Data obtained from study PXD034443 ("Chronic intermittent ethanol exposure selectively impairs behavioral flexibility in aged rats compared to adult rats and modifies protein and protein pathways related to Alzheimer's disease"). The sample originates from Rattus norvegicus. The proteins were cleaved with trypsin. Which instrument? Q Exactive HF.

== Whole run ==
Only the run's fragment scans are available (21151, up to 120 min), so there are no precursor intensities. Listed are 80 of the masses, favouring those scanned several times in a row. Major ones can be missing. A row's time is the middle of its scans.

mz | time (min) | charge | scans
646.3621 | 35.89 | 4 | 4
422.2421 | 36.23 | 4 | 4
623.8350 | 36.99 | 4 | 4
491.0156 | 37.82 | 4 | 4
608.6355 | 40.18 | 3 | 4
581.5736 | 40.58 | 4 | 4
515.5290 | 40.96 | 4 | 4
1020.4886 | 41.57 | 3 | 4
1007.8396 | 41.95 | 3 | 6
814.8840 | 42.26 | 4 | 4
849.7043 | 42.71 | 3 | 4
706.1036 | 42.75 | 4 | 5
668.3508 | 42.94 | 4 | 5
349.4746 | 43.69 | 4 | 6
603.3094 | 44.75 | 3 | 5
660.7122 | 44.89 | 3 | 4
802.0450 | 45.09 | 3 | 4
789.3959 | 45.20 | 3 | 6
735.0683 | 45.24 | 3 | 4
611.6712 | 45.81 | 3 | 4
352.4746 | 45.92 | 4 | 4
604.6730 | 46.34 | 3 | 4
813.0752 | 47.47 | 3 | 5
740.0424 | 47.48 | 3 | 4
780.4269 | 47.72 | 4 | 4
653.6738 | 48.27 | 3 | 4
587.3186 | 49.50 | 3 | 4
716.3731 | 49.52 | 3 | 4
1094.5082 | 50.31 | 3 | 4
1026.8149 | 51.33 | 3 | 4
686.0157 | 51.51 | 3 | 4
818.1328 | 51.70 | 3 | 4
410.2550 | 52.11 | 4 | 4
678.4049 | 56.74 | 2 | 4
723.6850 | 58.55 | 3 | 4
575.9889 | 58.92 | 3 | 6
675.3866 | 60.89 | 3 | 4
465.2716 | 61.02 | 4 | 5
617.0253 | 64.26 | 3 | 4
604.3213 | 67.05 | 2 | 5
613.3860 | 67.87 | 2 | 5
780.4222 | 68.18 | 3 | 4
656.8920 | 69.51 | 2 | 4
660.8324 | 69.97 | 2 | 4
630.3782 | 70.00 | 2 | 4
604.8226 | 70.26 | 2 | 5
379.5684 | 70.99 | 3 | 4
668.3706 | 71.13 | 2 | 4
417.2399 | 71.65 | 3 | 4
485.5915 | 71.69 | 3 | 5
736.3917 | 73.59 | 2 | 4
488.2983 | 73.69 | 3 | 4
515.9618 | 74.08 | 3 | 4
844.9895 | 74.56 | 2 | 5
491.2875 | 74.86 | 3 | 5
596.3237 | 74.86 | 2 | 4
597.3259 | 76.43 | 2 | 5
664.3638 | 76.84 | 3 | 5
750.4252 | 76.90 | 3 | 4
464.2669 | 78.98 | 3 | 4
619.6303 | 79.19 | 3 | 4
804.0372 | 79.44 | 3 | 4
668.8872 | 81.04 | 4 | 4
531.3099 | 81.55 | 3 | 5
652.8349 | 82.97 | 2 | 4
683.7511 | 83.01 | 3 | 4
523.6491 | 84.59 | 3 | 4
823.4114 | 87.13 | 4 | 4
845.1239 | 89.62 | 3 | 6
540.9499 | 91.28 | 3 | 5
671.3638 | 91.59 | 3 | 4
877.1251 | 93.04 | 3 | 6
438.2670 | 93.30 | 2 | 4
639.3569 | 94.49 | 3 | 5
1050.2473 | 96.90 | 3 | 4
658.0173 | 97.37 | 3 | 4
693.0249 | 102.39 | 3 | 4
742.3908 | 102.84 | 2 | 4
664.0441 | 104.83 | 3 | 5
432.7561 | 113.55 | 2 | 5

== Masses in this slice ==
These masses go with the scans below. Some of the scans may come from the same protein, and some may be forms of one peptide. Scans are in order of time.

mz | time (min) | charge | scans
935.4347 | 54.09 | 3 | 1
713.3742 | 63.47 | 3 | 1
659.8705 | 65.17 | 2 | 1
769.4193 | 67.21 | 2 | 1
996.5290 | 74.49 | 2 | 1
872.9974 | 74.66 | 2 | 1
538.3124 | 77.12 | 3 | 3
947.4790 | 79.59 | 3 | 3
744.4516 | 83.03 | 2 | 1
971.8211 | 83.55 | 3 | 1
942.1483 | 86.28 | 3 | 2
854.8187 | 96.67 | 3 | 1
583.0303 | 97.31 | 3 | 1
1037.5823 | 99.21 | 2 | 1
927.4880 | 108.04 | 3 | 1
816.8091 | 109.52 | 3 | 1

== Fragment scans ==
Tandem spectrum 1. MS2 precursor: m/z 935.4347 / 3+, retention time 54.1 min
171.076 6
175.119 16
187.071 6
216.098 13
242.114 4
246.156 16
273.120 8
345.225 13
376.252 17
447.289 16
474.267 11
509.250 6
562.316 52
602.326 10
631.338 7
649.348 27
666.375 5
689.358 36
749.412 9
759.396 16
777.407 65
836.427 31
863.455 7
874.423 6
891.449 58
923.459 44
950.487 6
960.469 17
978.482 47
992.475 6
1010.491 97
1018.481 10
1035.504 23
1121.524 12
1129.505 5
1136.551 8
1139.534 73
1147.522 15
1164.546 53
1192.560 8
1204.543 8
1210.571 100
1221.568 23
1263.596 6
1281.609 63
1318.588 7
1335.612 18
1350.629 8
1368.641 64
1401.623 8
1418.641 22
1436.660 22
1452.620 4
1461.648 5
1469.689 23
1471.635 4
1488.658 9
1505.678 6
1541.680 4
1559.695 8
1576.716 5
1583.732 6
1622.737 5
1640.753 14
Call: [TMTpro]-AADSQNSGEGNTSAAESSFSQEVAR
Conf.: 99%
Peak labels: 175.119 is y1 | 246.156 is y2 | 345.225 is y3 | 474.267 is y4 | 602.326 is y5 | 689.358 is y6 | 836.427 is y7 | 923.459 is y8 | 1010.491 is y9 | 1139.534 is y10 | 1210.571 is y11 | 1281.609 is y12 | 1368.641 is y13 | 1469.689 is y14 | 1583.732 is y15 | 1640.753 is y16 | 376.252 is b1 | 447.289 is b2 | 562.316 is b3 | 649.348 is b4 | 777.407 is b5 | 891.449 is b6 | 978.482 is b7 | 1035.504 is b8 | 1164.546 is b9 | 1221.568 is b10 | 1335.612 is b11 | 1436.660 is b12 | 992.475 is y9-H2O | 1121.524 is y10-H2O | 1192.560 is y11-H2O | 1263.596 is y12-H2O | 1350.629 is y13-H2O | 1622.737 is y16-H2O | 631.338 is b4-H2O | 759.396 is b5-H2O | 874.423 is b6-NH3 | 960.469 is b7-H2O | 1018.481 is b8-NH3 | 1147.522 is b9-NH3 | 1204.543 is b10-NH3 | 1318.588 is b11-NH3 | 1418.641 is b12-H2O | 1505.678 is b13-H2O | 1576.716 is b14-H2O | 749.412 is a5 | 863.455 is a6 | 950.487 is a7 | 1136.551 is a9 | 187.071 is AD internal | 216.098 is SQ internal | 273.120 is GNT internal

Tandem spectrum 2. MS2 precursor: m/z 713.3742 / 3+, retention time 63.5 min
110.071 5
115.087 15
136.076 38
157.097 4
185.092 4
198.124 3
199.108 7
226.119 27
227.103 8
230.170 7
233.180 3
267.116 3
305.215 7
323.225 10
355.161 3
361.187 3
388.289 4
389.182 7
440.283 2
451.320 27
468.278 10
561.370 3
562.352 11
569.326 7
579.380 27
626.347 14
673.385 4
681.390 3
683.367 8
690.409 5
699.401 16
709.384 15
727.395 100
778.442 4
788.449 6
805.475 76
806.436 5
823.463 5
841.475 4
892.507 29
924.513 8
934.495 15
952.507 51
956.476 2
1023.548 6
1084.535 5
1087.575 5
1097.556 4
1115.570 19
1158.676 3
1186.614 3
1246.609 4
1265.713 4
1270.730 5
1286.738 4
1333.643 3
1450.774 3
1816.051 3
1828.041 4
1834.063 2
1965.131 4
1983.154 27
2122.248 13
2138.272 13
Call: [TMTpro]-YTGTPQYMSPEQK[TMTpro]
Conf.: 99%
Peak labels: 451.320 is y1 | 579.380 is y2 | 805.475 is y4 | 892.507 is y5 | 1023.548 is y6 | 1186.614 is y7 | 468.278 is b1 | 569.326 is b2 | 626.347 is b3 | 727.395 is b4 | 952.507 is b6 | 1115.570 is b7 | 1246.609 is b8 | 1333.643 is b9 | 561.370 is y2-H2O | 562.352 is y2-NH3 | 690.409 is y3-H2O | 788.449 is y4-NH3 | 709.384 is b4-H2O | 806.436 is b5-H2O | 934.495 is b6-H2O | 1097.556 is b7-H2O | 440.283 is a1 | 699.401 is a4 | 924.513 is a6 | 1087.575 is a7 | 157.097 is SP-CO internal | 185.092 is SP internal | 198.124 is PQ-CO internal | 199.108 is TP internal | 226.119 is PQ internal | 227.103 is PE internal | 355.161 is PEQ internal | 389.182 is PQY internal | 136.076 is imm Y | 305.215 is tag ion

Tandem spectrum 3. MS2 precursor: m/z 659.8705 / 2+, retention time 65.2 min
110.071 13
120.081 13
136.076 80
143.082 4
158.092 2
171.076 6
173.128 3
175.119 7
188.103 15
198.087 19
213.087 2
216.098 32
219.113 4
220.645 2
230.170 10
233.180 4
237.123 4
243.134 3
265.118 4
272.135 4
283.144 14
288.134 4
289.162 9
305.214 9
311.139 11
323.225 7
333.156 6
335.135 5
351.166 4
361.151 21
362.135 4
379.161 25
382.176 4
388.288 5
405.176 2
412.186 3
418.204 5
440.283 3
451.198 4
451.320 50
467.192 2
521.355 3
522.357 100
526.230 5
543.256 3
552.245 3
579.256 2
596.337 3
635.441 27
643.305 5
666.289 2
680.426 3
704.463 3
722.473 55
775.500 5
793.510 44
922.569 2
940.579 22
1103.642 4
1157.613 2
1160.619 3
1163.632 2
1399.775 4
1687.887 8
Call: NTYFASIAK[TMTpro]
Conf.: 99%
Peak labels: 451.320 is y1 | 522.357 is y2 | 635.441 is y3 | 722.473 is y4 | 793.510 is y5 | 940.579 is y6 | 1103.642 is y7 | 216.098 is b2 | 379.161 is b3 | 526.230 is b4 | 704.463 is y4-H2O | 775.500 is y5-H2O | 922.569 is y6-H2O | 198.087 is b2-H2O | 361.151 is b3-H2O | 362.135 is b3-NH3 | 579.256 is b5-H2O | 666.289 is b6-H2O | 188.103 is a2 | 351.166 is a3 | 219.113 is FA internal | 237.123 is TY-CO internal | 265.118 is TY internal | 283.144 is YF-CO internal | 311.139 is YF internal | 382.176 is YFA internal | 412.186 is TYF internal | 120.081 is imm F | 136.076 is imm Y | 305.214 is tag ion

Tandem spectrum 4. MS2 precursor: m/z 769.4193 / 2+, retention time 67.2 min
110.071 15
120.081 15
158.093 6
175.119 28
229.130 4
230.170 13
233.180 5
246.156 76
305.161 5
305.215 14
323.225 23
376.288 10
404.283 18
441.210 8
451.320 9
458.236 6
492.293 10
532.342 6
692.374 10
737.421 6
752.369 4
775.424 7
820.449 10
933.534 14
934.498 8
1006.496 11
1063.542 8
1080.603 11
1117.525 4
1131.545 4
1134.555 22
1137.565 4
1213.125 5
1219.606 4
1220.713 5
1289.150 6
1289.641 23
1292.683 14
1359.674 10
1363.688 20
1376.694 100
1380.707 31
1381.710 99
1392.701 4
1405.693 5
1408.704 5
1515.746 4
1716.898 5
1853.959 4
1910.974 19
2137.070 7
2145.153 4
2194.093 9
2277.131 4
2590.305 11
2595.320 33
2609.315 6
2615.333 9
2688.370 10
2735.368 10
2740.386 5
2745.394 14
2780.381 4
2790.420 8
Call: [TMTpro]-VQGSSGLFPDAR
Conf.: 99%
Peak labels: 175.119 is y1 | 246.156 is y2 | 458.236 is y4 | 1006.496 is y10 | 1134.555 is y11 | 404.283 is b1 | 532.342 is b2 | 820.449 is b6 | 933.534 is b7 | 1080.603 is b8 | 1292.683 is b10 | 158.093 is y1-NH3 | 229.130 is y2-NH3 | 441.210 is y4-NH3 | 1117.525 is y11-NH3 | 376.288 is a1 | 120.081 is imm F | 305.215 is tag ion

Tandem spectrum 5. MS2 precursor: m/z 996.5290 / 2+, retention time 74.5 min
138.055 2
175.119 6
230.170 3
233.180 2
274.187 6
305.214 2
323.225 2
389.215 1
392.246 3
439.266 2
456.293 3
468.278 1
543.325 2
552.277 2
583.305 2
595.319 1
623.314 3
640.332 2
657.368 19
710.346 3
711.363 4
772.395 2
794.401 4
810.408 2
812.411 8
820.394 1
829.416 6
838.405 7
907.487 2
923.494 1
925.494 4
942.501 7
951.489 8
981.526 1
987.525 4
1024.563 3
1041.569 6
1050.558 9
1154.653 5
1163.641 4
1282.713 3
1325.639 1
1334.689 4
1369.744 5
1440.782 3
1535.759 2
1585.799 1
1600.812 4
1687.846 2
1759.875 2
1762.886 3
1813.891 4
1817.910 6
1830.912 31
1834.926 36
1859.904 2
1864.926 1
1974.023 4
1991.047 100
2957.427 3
Call: [TMTpro]-SC[Carbamidomethyl]ASQLVLGDNSPALR
Conf.: 99%
Peak labels: 175.119 is y1 | 456.293 is y4 | 543.325 is y5 | 657.368 is y6 | 772.395 is y7 | 829.416 is y8 | 942.501 is y9 | 1041.569 is y10 | 1154.653 is y11 | 1282.713 is y12 | 1369.744 is y13 | 1440.782 is y14 | 1600.812 is y15 | 392.246 is b1 | 552.277 is b2 | 623.314 is b3 | 710.346 is b4 | 838.405 is b5 | 951.489 is b6 | 1050.558 is b7 | 1163.641 is b8 | 439.266 is y4-NH3 | 820.394 is b5-H2O | 595.319 is a3 | 810.408 is a5 | 923.494 is a6 | 987.525 is parent-H2O²⁺ | 305.214 is tag ion

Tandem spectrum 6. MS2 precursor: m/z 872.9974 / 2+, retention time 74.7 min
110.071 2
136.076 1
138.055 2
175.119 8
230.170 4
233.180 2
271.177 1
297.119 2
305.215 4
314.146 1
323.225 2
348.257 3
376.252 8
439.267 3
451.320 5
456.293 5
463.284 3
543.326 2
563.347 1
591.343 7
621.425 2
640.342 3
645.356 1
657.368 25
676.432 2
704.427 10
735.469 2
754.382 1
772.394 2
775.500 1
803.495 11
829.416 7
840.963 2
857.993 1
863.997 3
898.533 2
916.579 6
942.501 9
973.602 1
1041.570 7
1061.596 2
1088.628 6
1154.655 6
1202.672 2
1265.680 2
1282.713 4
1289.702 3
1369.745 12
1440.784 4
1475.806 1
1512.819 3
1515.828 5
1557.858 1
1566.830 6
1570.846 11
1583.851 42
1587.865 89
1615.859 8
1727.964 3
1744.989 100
Compared with scan 5, the neutral mass is about 247.06 Da lighter. Shared peaks include scan 5's y6, y7, y8, y9, y10, y11, y12 and y13. Shifted by that mass: that scan's b3 to 376.252 (b1 here), b4 to 463.284 (b2 here), b5 to 591.343 (b3 here), b6 to 704.427 (b4 here), b7 to 803.495 (b5 here).
Call: [TMTpro]-ASQLVLGDNSPALR
Conf.: 99%
Peak labels: 175.119 is y1 | 456.293 is y4 | 543.326 is y5 | 657.368 is y6 | 772.394 is y7 | 829.416 is y8 | 942.501 is y9 | 1041.570 is y10 | 1154.655 is y11 | 1282.713 is y12 | 1369.745 is y13 | 376.252 is b1 | 463.284 is b2 | 591.343 is b3 | 704.427 is b4 | 803.495 is b5 | 916.579 is b6 | 973.602 is b7 | 1088.628 is b8 | 1202.672 is b9 | 1289.702 is b10 | 271.177 is y2-NH3 | 439.267 is y4-NH3 | 640.342 is y6-NH3 | 754.382 is y7-H2O | 1265.680 is y12-NH3 | 348.257 is a1 | 563.347 is a3 | 676.432 is a4 | 775.500 is a5 | 863.997 is parent-H2O²⁺ | 1744.989 is parent | 305.215 is tag ion

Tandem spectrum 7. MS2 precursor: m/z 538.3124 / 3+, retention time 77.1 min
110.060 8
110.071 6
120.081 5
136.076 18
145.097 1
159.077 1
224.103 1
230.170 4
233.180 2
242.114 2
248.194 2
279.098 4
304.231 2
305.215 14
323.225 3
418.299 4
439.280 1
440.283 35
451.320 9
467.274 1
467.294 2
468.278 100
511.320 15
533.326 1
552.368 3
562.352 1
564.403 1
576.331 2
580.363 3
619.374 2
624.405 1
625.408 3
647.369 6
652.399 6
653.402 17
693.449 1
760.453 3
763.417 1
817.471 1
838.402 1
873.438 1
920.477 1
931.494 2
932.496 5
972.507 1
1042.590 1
Call: [TMTpro]-VDGALC[Carbamidomethyl]LEK[TMTpro]
Conf.: 90%
Peak labels: 451.320 is y1 | 580.363 is y2 | 693.449 is y3 | 576.331 is b3 | 647.369 is b4 | 760.453 is b5 | 920.477 is b6 | 562.352 is y2-H2O | 619.374 is a4 | 305.215 is tag ion

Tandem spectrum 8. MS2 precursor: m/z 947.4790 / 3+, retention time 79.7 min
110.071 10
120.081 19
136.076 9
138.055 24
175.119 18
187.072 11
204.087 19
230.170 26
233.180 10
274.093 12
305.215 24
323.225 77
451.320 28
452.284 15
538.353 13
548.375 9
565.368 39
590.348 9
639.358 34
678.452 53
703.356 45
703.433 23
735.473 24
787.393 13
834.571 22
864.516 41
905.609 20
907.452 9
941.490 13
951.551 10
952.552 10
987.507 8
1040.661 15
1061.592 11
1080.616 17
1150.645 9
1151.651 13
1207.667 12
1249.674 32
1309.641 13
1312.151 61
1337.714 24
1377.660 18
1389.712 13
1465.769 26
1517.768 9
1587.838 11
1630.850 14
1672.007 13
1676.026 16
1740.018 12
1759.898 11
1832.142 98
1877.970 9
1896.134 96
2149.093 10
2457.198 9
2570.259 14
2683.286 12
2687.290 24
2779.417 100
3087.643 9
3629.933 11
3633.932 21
Call: [TMTpro]-FIIGESQAGEQPTQTVM[Oxidation]PGQVM[Oxidation]R
Conf.: 90%
Peak labels: 175.119 is y1 | 703.356 is y6 | 452.284 is b1 | 565.368 is b2 | 678.452 is b3 | 735.473 is b4 | 864.516 is b5 | 951.551 is b6 | 1150.645 is b8 | 1207.667 is b9 | 639.358 is y6-CH4SO | 1061.592 is b7-H2O | 120.081 is imm F | 305.215 is tag ion | 952.552 is b6 iso1 | 1151.651 is b8 iso1

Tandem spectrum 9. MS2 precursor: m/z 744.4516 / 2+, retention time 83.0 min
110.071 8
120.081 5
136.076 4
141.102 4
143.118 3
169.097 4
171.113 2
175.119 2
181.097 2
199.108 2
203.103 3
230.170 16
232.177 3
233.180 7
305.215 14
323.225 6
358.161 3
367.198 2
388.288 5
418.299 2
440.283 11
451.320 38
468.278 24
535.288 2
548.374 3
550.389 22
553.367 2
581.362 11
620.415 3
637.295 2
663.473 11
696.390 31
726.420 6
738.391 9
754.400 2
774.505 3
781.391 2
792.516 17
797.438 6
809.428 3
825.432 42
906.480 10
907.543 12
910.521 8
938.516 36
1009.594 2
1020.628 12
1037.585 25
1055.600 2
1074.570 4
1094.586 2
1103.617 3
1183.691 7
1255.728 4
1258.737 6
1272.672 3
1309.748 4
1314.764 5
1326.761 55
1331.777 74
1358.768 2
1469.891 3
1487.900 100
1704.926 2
Call: [TMTpro]-YLDEIVK[TMTpro]
Conf.: 99%
Peak labels: 451.320 is y1 | 550.389 is y2 | 663.473 is y3 | 792.516 is y4 | 907.543 is y5 | 1020.628 is y6 | 468.278 is b1 | 581.362 is b2 | 696.390 is b3 | 825.432 is b4 | 938.516 is b5 | 1037.585 is b6 | 774.505 is y4-H2O | 440.283 is a1 | 553.367 is a2 | 797.438 is a4 | 910.521 is a5 | 1009.594 is a6 | 1487.900 is parent | 358.161 is LDE internal | 136.076 is imm Y | 305.215 is tag ion

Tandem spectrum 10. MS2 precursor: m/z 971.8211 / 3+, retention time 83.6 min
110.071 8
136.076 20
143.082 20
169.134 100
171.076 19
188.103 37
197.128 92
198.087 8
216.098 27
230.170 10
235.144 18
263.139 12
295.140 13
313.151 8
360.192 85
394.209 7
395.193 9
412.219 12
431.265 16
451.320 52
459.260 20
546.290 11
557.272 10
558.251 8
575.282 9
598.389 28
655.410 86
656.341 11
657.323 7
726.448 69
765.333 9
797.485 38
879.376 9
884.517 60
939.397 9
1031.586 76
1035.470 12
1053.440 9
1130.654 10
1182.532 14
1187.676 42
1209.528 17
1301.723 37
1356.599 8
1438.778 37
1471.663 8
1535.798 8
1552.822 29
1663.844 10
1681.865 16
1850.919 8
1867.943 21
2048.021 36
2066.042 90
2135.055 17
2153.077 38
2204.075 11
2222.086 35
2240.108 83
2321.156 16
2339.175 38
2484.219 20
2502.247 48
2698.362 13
Call: NTPVYVSSPTWENHNGVFSAAGFK[TMTpro]
Conf.: 99%
Peak labels: 451.320 is y1 | 598.389 is y2 | 655.410 is y3 | 726.448 is y4 | 797.485 is y5 | 884.517 is y6 | 1031.586 is y7 | 1130.654 is y8 | 1187.676 is y9 | 1301.723 is y10 | 1438.778 is y11 | 1552.822 is y12 | 1681.865 is y13 | 1867.943 is y14 | 2066.042 is y16 | 2153.077 is y17 | 2240.108 is y18 | 2339.175 is y19 | 2502.247 is y20 | 2698.362 is y22 | 216.098 is b2 | 313.151 is b3 | 412.219 is b4 | 575.282 is b5 | 1535.798 is y12-NH3 | 1663.844 is y13-H2O | 1850.919 is y14-NH3 | 2048.021 is y16-H2O | 2135.055 is y17-H2O | 2222.086 is y18-H2O | 2321.156 is y19-H2O | 2484.219 is y20-H2O | 198.087 is b2-H2O | 295.140 is b3-H2O | 394.209 is b4-H2O | 395.193 is b4-NH3 | 557.272 is b5-H2O | 558.251 is b5-NH3 | 656.341 is b6-H2O | 657.323 is b6-NH3 | 188.103 is a2 | 143.082 is AA internal | 169.134 is PV-CO internal | 197.128 is PV internal | 235.144 is VY-CO internal | 263.139 is VY internal | 360.192 is PVY internal | 459.260 is PVYV internal | 546.290 is PVYVS internal | 765.333 is PTWENH internal | 110.071 is imm H | 136.076 is imm Y

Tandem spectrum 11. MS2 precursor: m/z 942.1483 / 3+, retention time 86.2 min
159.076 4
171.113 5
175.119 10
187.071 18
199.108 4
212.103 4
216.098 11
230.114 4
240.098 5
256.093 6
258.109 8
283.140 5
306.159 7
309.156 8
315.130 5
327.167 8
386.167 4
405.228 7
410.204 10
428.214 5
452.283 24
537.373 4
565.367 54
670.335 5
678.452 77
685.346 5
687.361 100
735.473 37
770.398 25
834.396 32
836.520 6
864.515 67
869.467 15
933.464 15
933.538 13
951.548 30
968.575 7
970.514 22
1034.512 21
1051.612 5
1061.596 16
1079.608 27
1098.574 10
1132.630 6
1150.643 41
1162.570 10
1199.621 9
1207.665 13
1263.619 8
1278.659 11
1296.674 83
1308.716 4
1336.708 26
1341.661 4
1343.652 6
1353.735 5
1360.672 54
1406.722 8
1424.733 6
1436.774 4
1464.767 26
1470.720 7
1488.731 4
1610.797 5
Compared with scan 8, this peptide measures about 15.99 Da lighter. Shared peaks include that scan's b2, b3, b4, b5, b6, b8, b9 and y1. Moved by the same mass: that scan's y6 to 687.361.
Call: [TMTpro]-FIIGESQAGEQPTQTVM[Oxidation]PGQVMR
Conf.: 99%
Peak labels: 175.119 is y1 | 306.159 is y2 | 405.228 is y3 | 687.361 is y6 | 834.396 is y7 | 933.464 is y8 | 1034.512 is y9 | 1162.570 is y10 | 1263.619 is y11 | 1360.672 is y12 | 1488.731 is y13 | 452.283 is b1 | 565.367 is b2 | 678.452 is b3 | 735.473 is b4 | 864.515 is b5 | 951.548 is b6 | 1079.608 is b7 | 1150.643 is b8 | 1207.665 is b9 | 1336.708 is b10 | 1464.767 is b11 | 670.335 is y6-NH3 | 770.398 is y7-CH4SO | 869.467 is y8-CH4SO | 970.514 is y9-CH4SO | 1098.574 is y10-CH4SO | 1199.621 is y11-CH4SO | 1296.674 is y12-CH4SO | 1343.652 is y12-NH3 | 1424.733 is y13-CH4SO | 1470.720 is y13-H2O | 1610.797 is y15-CH4SO | 933.538 is b6-H2O | 1061.596 is b7-H2O | 1132.630 is b8-H2O | 537.373 is a2 | 836.520 is a5 | 1051.612 is a7 | 1308.716 is a10 | 1436.774 is a11 | 159.076 is GE-CO internal | 171.113 is IG internal | 187.071 is GE internal | 199.108 is PT internal | 212.103 is TQ-H2O internal | 216.098 is SQ internal | 230.114 is TQ internal | 240.098 is EQ-H2O internal | 258.109 is EQ internal | 283.140 is PGQ internal | 309.156 is QPT-H2O internal | 315.130 is GEQ internal | 327.167 is QPT internal | 386.167 is QAGE internal | 428.214 is PTQT internal

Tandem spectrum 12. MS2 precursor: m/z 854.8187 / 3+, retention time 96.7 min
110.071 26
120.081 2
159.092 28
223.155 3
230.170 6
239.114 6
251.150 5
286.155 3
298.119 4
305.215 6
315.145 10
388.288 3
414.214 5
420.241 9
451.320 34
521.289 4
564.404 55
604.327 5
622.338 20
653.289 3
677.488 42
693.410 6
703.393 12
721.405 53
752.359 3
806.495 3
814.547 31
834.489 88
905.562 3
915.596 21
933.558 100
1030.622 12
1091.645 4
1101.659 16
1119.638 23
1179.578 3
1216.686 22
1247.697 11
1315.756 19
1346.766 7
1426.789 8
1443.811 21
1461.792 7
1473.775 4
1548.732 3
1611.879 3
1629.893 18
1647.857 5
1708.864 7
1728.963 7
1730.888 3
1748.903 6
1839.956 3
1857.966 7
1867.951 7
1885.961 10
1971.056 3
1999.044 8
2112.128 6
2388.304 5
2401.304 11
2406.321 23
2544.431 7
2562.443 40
Call: [TMTpro]-DTTVIVWQVDADTHLLK[TMTpro]
Conf.: 99%
Peak labels: 451.320 is y1 | 564.404 is y2 | 677.488 is y3 | 814.547 is y4 | 915.596 is y5 | 1030.622 is y6 | 1101.659 is y7 | 1216.686 is y8 | 1315.756 is y9 | 1443.811 is y10 | 1629.893 is y11 | 1728.963 is y12 | 420.241 is b1 | 521.289 is b2 | 622.338 is b3 | 721.405 is b4 | 834.489 is b5 | 933.558 is b6 | 1119.638 is b7 | 1247.697 is b8 | 1346.766 is b9 | 1461.792 is b10 | 1647.857 is b12 | 1748.903 is b13 | 1885.961 is b14 | 1999.044 is b15 | 2112.128 is b16 | 1426.789 is y10-NH3 | 1611.879 is y11-H2O | 604.327 is b3-H2O | 703.393 is b4-H2O | 1730.888 is b13-H2O | 1867.951 is b14-H2O | 693.410 is a4 | 806.495 is a5 | 905.562 is a6 | 1091.645 is a7 | 1857.966 is a14 | 1971.056 is a15 | 2562.443 is parent | 223.155 is HL-CO internal | 239.114 is TH internal | 251.150 is HL internal | 286.155 is VW internal | 315.145 is WQ internal | 414.214 is VWQ internal | 110.071 is imm H | 159.092 is imm W | 305.215 is tag ion

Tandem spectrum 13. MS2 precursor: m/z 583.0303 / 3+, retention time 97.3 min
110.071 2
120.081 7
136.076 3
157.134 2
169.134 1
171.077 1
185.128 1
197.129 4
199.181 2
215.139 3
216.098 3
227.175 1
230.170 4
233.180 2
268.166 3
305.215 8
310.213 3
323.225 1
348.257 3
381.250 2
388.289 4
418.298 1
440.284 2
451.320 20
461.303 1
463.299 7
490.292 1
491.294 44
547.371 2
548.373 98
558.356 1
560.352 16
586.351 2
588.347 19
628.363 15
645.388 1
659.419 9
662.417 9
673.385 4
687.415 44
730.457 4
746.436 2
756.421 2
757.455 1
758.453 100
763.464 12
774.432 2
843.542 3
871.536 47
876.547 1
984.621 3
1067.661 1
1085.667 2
Call: [TMTpro]-WPVALITNPK[TMTpro]
Conf.: 99%
Peak labels: 451.320 is y1 | 548.373 is y2 | 662.417 is y3 | 763.464 is y4 | 876.547 is y5 | 491.294 is b1 | 588.347 is b2 | 687.415 is b3 | 758.453 is b4 | 871.536 is b5 | 984.621 is b6 | 1085.667 is b7 | 645.388 is y3-NH3 | 746.436 is y4-NH3 | 1067.661 is b7-H2O | 463.299 is a1 | 560.352 is a2 | 659.419 is a3 | 730.457 is a4 | 843.542 is a5 | 157.134 is AL-CO internal | 169.134 is PV-CO internal | 185.128 is AL internal | 197.129 is PV internal | 199.181 is LI-CO internal | 215.139 is IT internal | 216.098 is TN internal | 227.175 is LI internal | 268.166 is PVA internal | 381.250 is PVAL internal | 305.215 is tag ion

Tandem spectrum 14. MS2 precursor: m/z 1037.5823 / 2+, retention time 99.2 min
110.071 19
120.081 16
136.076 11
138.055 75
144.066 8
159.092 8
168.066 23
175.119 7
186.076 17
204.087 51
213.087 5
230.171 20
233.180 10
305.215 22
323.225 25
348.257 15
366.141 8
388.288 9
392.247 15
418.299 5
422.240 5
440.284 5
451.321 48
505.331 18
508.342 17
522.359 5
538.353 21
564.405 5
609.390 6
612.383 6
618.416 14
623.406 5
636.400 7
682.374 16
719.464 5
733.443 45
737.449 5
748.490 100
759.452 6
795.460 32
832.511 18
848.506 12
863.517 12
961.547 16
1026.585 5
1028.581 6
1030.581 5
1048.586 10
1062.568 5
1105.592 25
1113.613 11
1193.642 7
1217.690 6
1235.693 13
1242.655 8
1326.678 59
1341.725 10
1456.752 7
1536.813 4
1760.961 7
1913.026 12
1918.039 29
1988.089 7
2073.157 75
Call: [TMTpro]-SLLDVESYDPLSK[TMTpro]
Conf.: 99%
Peak labels: 451.321 is y1 | 538.353 is y2 | 748.490 is y4 | 863.517 is y5 | 1026.585 is y6 | 1113.613 is y7 | 1242.655 is y8 | 1341.725 is y9 | 1456.752 is y10 | 392.247 is b1 | 505.331 is b2 | 618.416 is b3 | 733.443 is b4 | 832.511 is b5 | 961.547 is b6 | 1048.586 is b7 | 1326.678 is b9 | 1536.813 is b11 | 1030.581 is b7-H2O | 1193.642 is b8-H2O | 1028.581 is parent-H2O²⁺ | 213.087 is DP internal | 136.076 is imm Y | 305.215 is tag ion

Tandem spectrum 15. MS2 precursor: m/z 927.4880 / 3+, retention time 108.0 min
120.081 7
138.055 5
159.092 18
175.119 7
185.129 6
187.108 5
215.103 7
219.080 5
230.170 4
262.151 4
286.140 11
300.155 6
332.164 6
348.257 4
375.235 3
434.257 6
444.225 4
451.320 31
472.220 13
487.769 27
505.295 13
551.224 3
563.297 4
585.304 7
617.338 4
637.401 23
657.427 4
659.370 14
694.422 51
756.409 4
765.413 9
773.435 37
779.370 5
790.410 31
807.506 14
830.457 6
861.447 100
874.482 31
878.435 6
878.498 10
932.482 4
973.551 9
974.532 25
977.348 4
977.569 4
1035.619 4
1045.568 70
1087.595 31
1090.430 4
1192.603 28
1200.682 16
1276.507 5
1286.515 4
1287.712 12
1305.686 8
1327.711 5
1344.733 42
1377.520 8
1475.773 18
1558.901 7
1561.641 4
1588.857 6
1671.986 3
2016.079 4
Call: [TMTpro]-EAPGMALAM[Oxidation]LMGSLNVTPLGMLSR
Conf.: 99%
Peak labels: 175.119 is y1 | 262.151 is y2 | 375.235 is y3 | 563.297 is y5 | 773.435 is y7 | 874.482 is y8 | 973.551 is y9 | 1087.595 is y10 | 1200.682 is y11 | 1287.712 is y12 | 1344.733 is y13 | 1475.773 is y14 | 1588.857 is y15 | 434.257 is b1 | 505.295 is b2 | 659.370 is b4 | 790.410 is b5 | 861.447 is b6 | 974.532 is b7 | 1045.568 is b8 | 1192.603 is b9 | 1305.686 is b10 | 756.409 is y7-NH3 | 1327.711 is y13-NH3 | 185.129 is AL internal | 219.080 is AM[Oxidation] internal | 332.164 is LAM[Oxidation] internal

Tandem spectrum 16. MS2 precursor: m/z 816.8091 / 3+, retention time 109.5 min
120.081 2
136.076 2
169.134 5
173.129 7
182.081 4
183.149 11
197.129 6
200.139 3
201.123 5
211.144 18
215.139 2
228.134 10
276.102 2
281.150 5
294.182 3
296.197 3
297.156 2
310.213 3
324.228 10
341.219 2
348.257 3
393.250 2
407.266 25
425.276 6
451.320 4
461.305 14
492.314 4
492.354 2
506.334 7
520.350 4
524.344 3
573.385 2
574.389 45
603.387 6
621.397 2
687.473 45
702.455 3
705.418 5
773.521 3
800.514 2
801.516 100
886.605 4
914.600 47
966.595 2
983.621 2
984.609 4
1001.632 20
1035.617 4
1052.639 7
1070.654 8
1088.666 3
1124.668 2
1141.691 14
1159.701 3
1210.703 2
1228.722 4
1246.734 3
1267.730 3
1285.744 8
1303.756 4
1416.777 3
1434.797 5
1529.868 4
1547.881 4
Call: [TMTpro]-GVILNISSASGMLPVPLLTVY
Conf.: 99%
Peak labels: 182.081 is y1 | 281.150 is y2 | 705.418 is y6 | 461.305 is b2 | 574.389 is b3 | 687.473 is b4 | 801.516 is b5 | 914.600 is b6 | 1001.632 is b7 | 1088.666 is b8 | 1159.701 is b9 | 1246.734 is b10 | 1303.756 is b11 | 1434.797 is b12 | 1547.881 is b13 | 983.621 is b7-H2O | 984.609 is b7-NH3 | 1070.654 is b8-H2O | 1141.691 is b9-H2O | 1228.722 is b10-H2O | 1285.744 is b11-H2O | 1416.777 is b12-H2O | 1529.868 is b13-H2O | 773.521 is a5 | 886.605 is a6 | 169.134 is PV-CO internal | 173.129 is IS-CO internal | 183.149 is LP-CO internal | 197.129 is PV internal | 200.139 is LN-CO internal | 201.123 is IS internal | 211.144 is LP internal | 215.139 is LT internal | 228.134 is LN internal | 276.102 is SGM internal | 294.182 is PVP internal | 310.213 is LPV internal | 324.228 is PLL internal | 341.219 is ILN internal | 407.266 is LPVP internal | 425.276 is PLLT internal | 520.350 is PVPLL internal | 524.344 is PLLTV internal | 621.397 is PVPLLT internal | 136.076 is imm Y

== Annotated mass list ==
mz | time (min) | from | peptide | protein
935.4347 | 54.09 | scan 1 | [TMTpro]-AADSQNSGEGNTSAAESSFSQEVAR | Tpr
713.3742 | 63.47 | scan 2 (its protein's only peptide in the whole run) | [TMTpro]-YTGTPQYMSPEQK[TMTpro] | Eif2ak2 (rests on one peptide)
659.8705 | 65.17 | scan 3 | NTYFASIAK[TMTpro] | Acadm
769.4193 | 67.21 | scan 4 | [TMTpro]-VQGSSGLFPDAR | Kbtbd3
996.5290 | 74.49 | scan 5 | [TMTpro]-SC[Carbamidomethyl]ASQLVLGDNSPALR | Got1
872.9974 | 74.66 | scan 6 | [TMTpro]-ASQLVLGDNSPALR | Got1
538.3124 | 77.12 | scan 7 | [TMTpro]-VDGALC[Carbamidomethyl]LEK[TMTpro] | Hpx
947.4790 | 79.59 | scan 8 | [TMTpro]-FIIGESQAGEQPTQTVM[Oxidation]PGQVM[Oxidation]R | Gphn
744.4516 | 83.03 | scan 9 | [TMTpro]-YLDEIVK[TMTpro] | Tpr
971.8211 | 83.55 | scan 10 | NTPVYVSSPTWENHNGVFSAAGFK[TMTpro] | Got1
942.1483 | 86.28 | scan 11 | [TMTpro]-FIIGESQAGEQPTQTVM[Oxidation]PGQVMR | Gphn
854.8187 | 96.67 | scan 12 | [TMTpro]-DTTVIVWQVDADTHLLK[TMTpro] | Wdr26
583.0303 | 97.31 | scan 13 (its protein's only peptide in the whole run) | [TMTpro]-WPVALITNPK[TMTpro] | Tmem62 (rests on one peptide)
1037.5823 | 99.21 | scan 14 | [TMTpro]-SLLDVESYDPLSK[TMTpro] | Kbtbd3
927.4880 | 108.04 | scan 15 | [TMTpro]-EAPGMALAM[Oxidation]LMGSLNVTPLGMLSR | Gphn
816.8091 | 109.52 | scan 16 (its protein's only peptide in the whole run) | [TMTpro]-GVILNISSASGMLPVPLLTVY | Hsd17b12 (rests on one peptide)

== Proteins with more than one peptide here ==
- Scans 1 and 9: 2 peptides of Nucleoprotein TPR (Tpr, F1MA98). These scans cover residues 422-428 and 2028-2052 of its 2360 residues.
- Scans 4 and 14: 2 peptides of Kelch repeat and BTB (POZ) domain containing 3 (Predicted), isoform CRA_a (Kbtbd3, A6KQJ4). These scans cover residues 274-285 and 416-428 of its 607 residues.
- Scans 5, 6 and 10: 3 peptides of Aspartate aminotransferase, cytoplasmic (Got1, P13221). These scans cover residues 82-97 and 131-154 of its 413 residues.
- Scans 8, 11 and 15: 2 peptides of Gephyrin (Gphn, Q03555). These scans cover residues 120-143 and 420-442 of its 768 residues.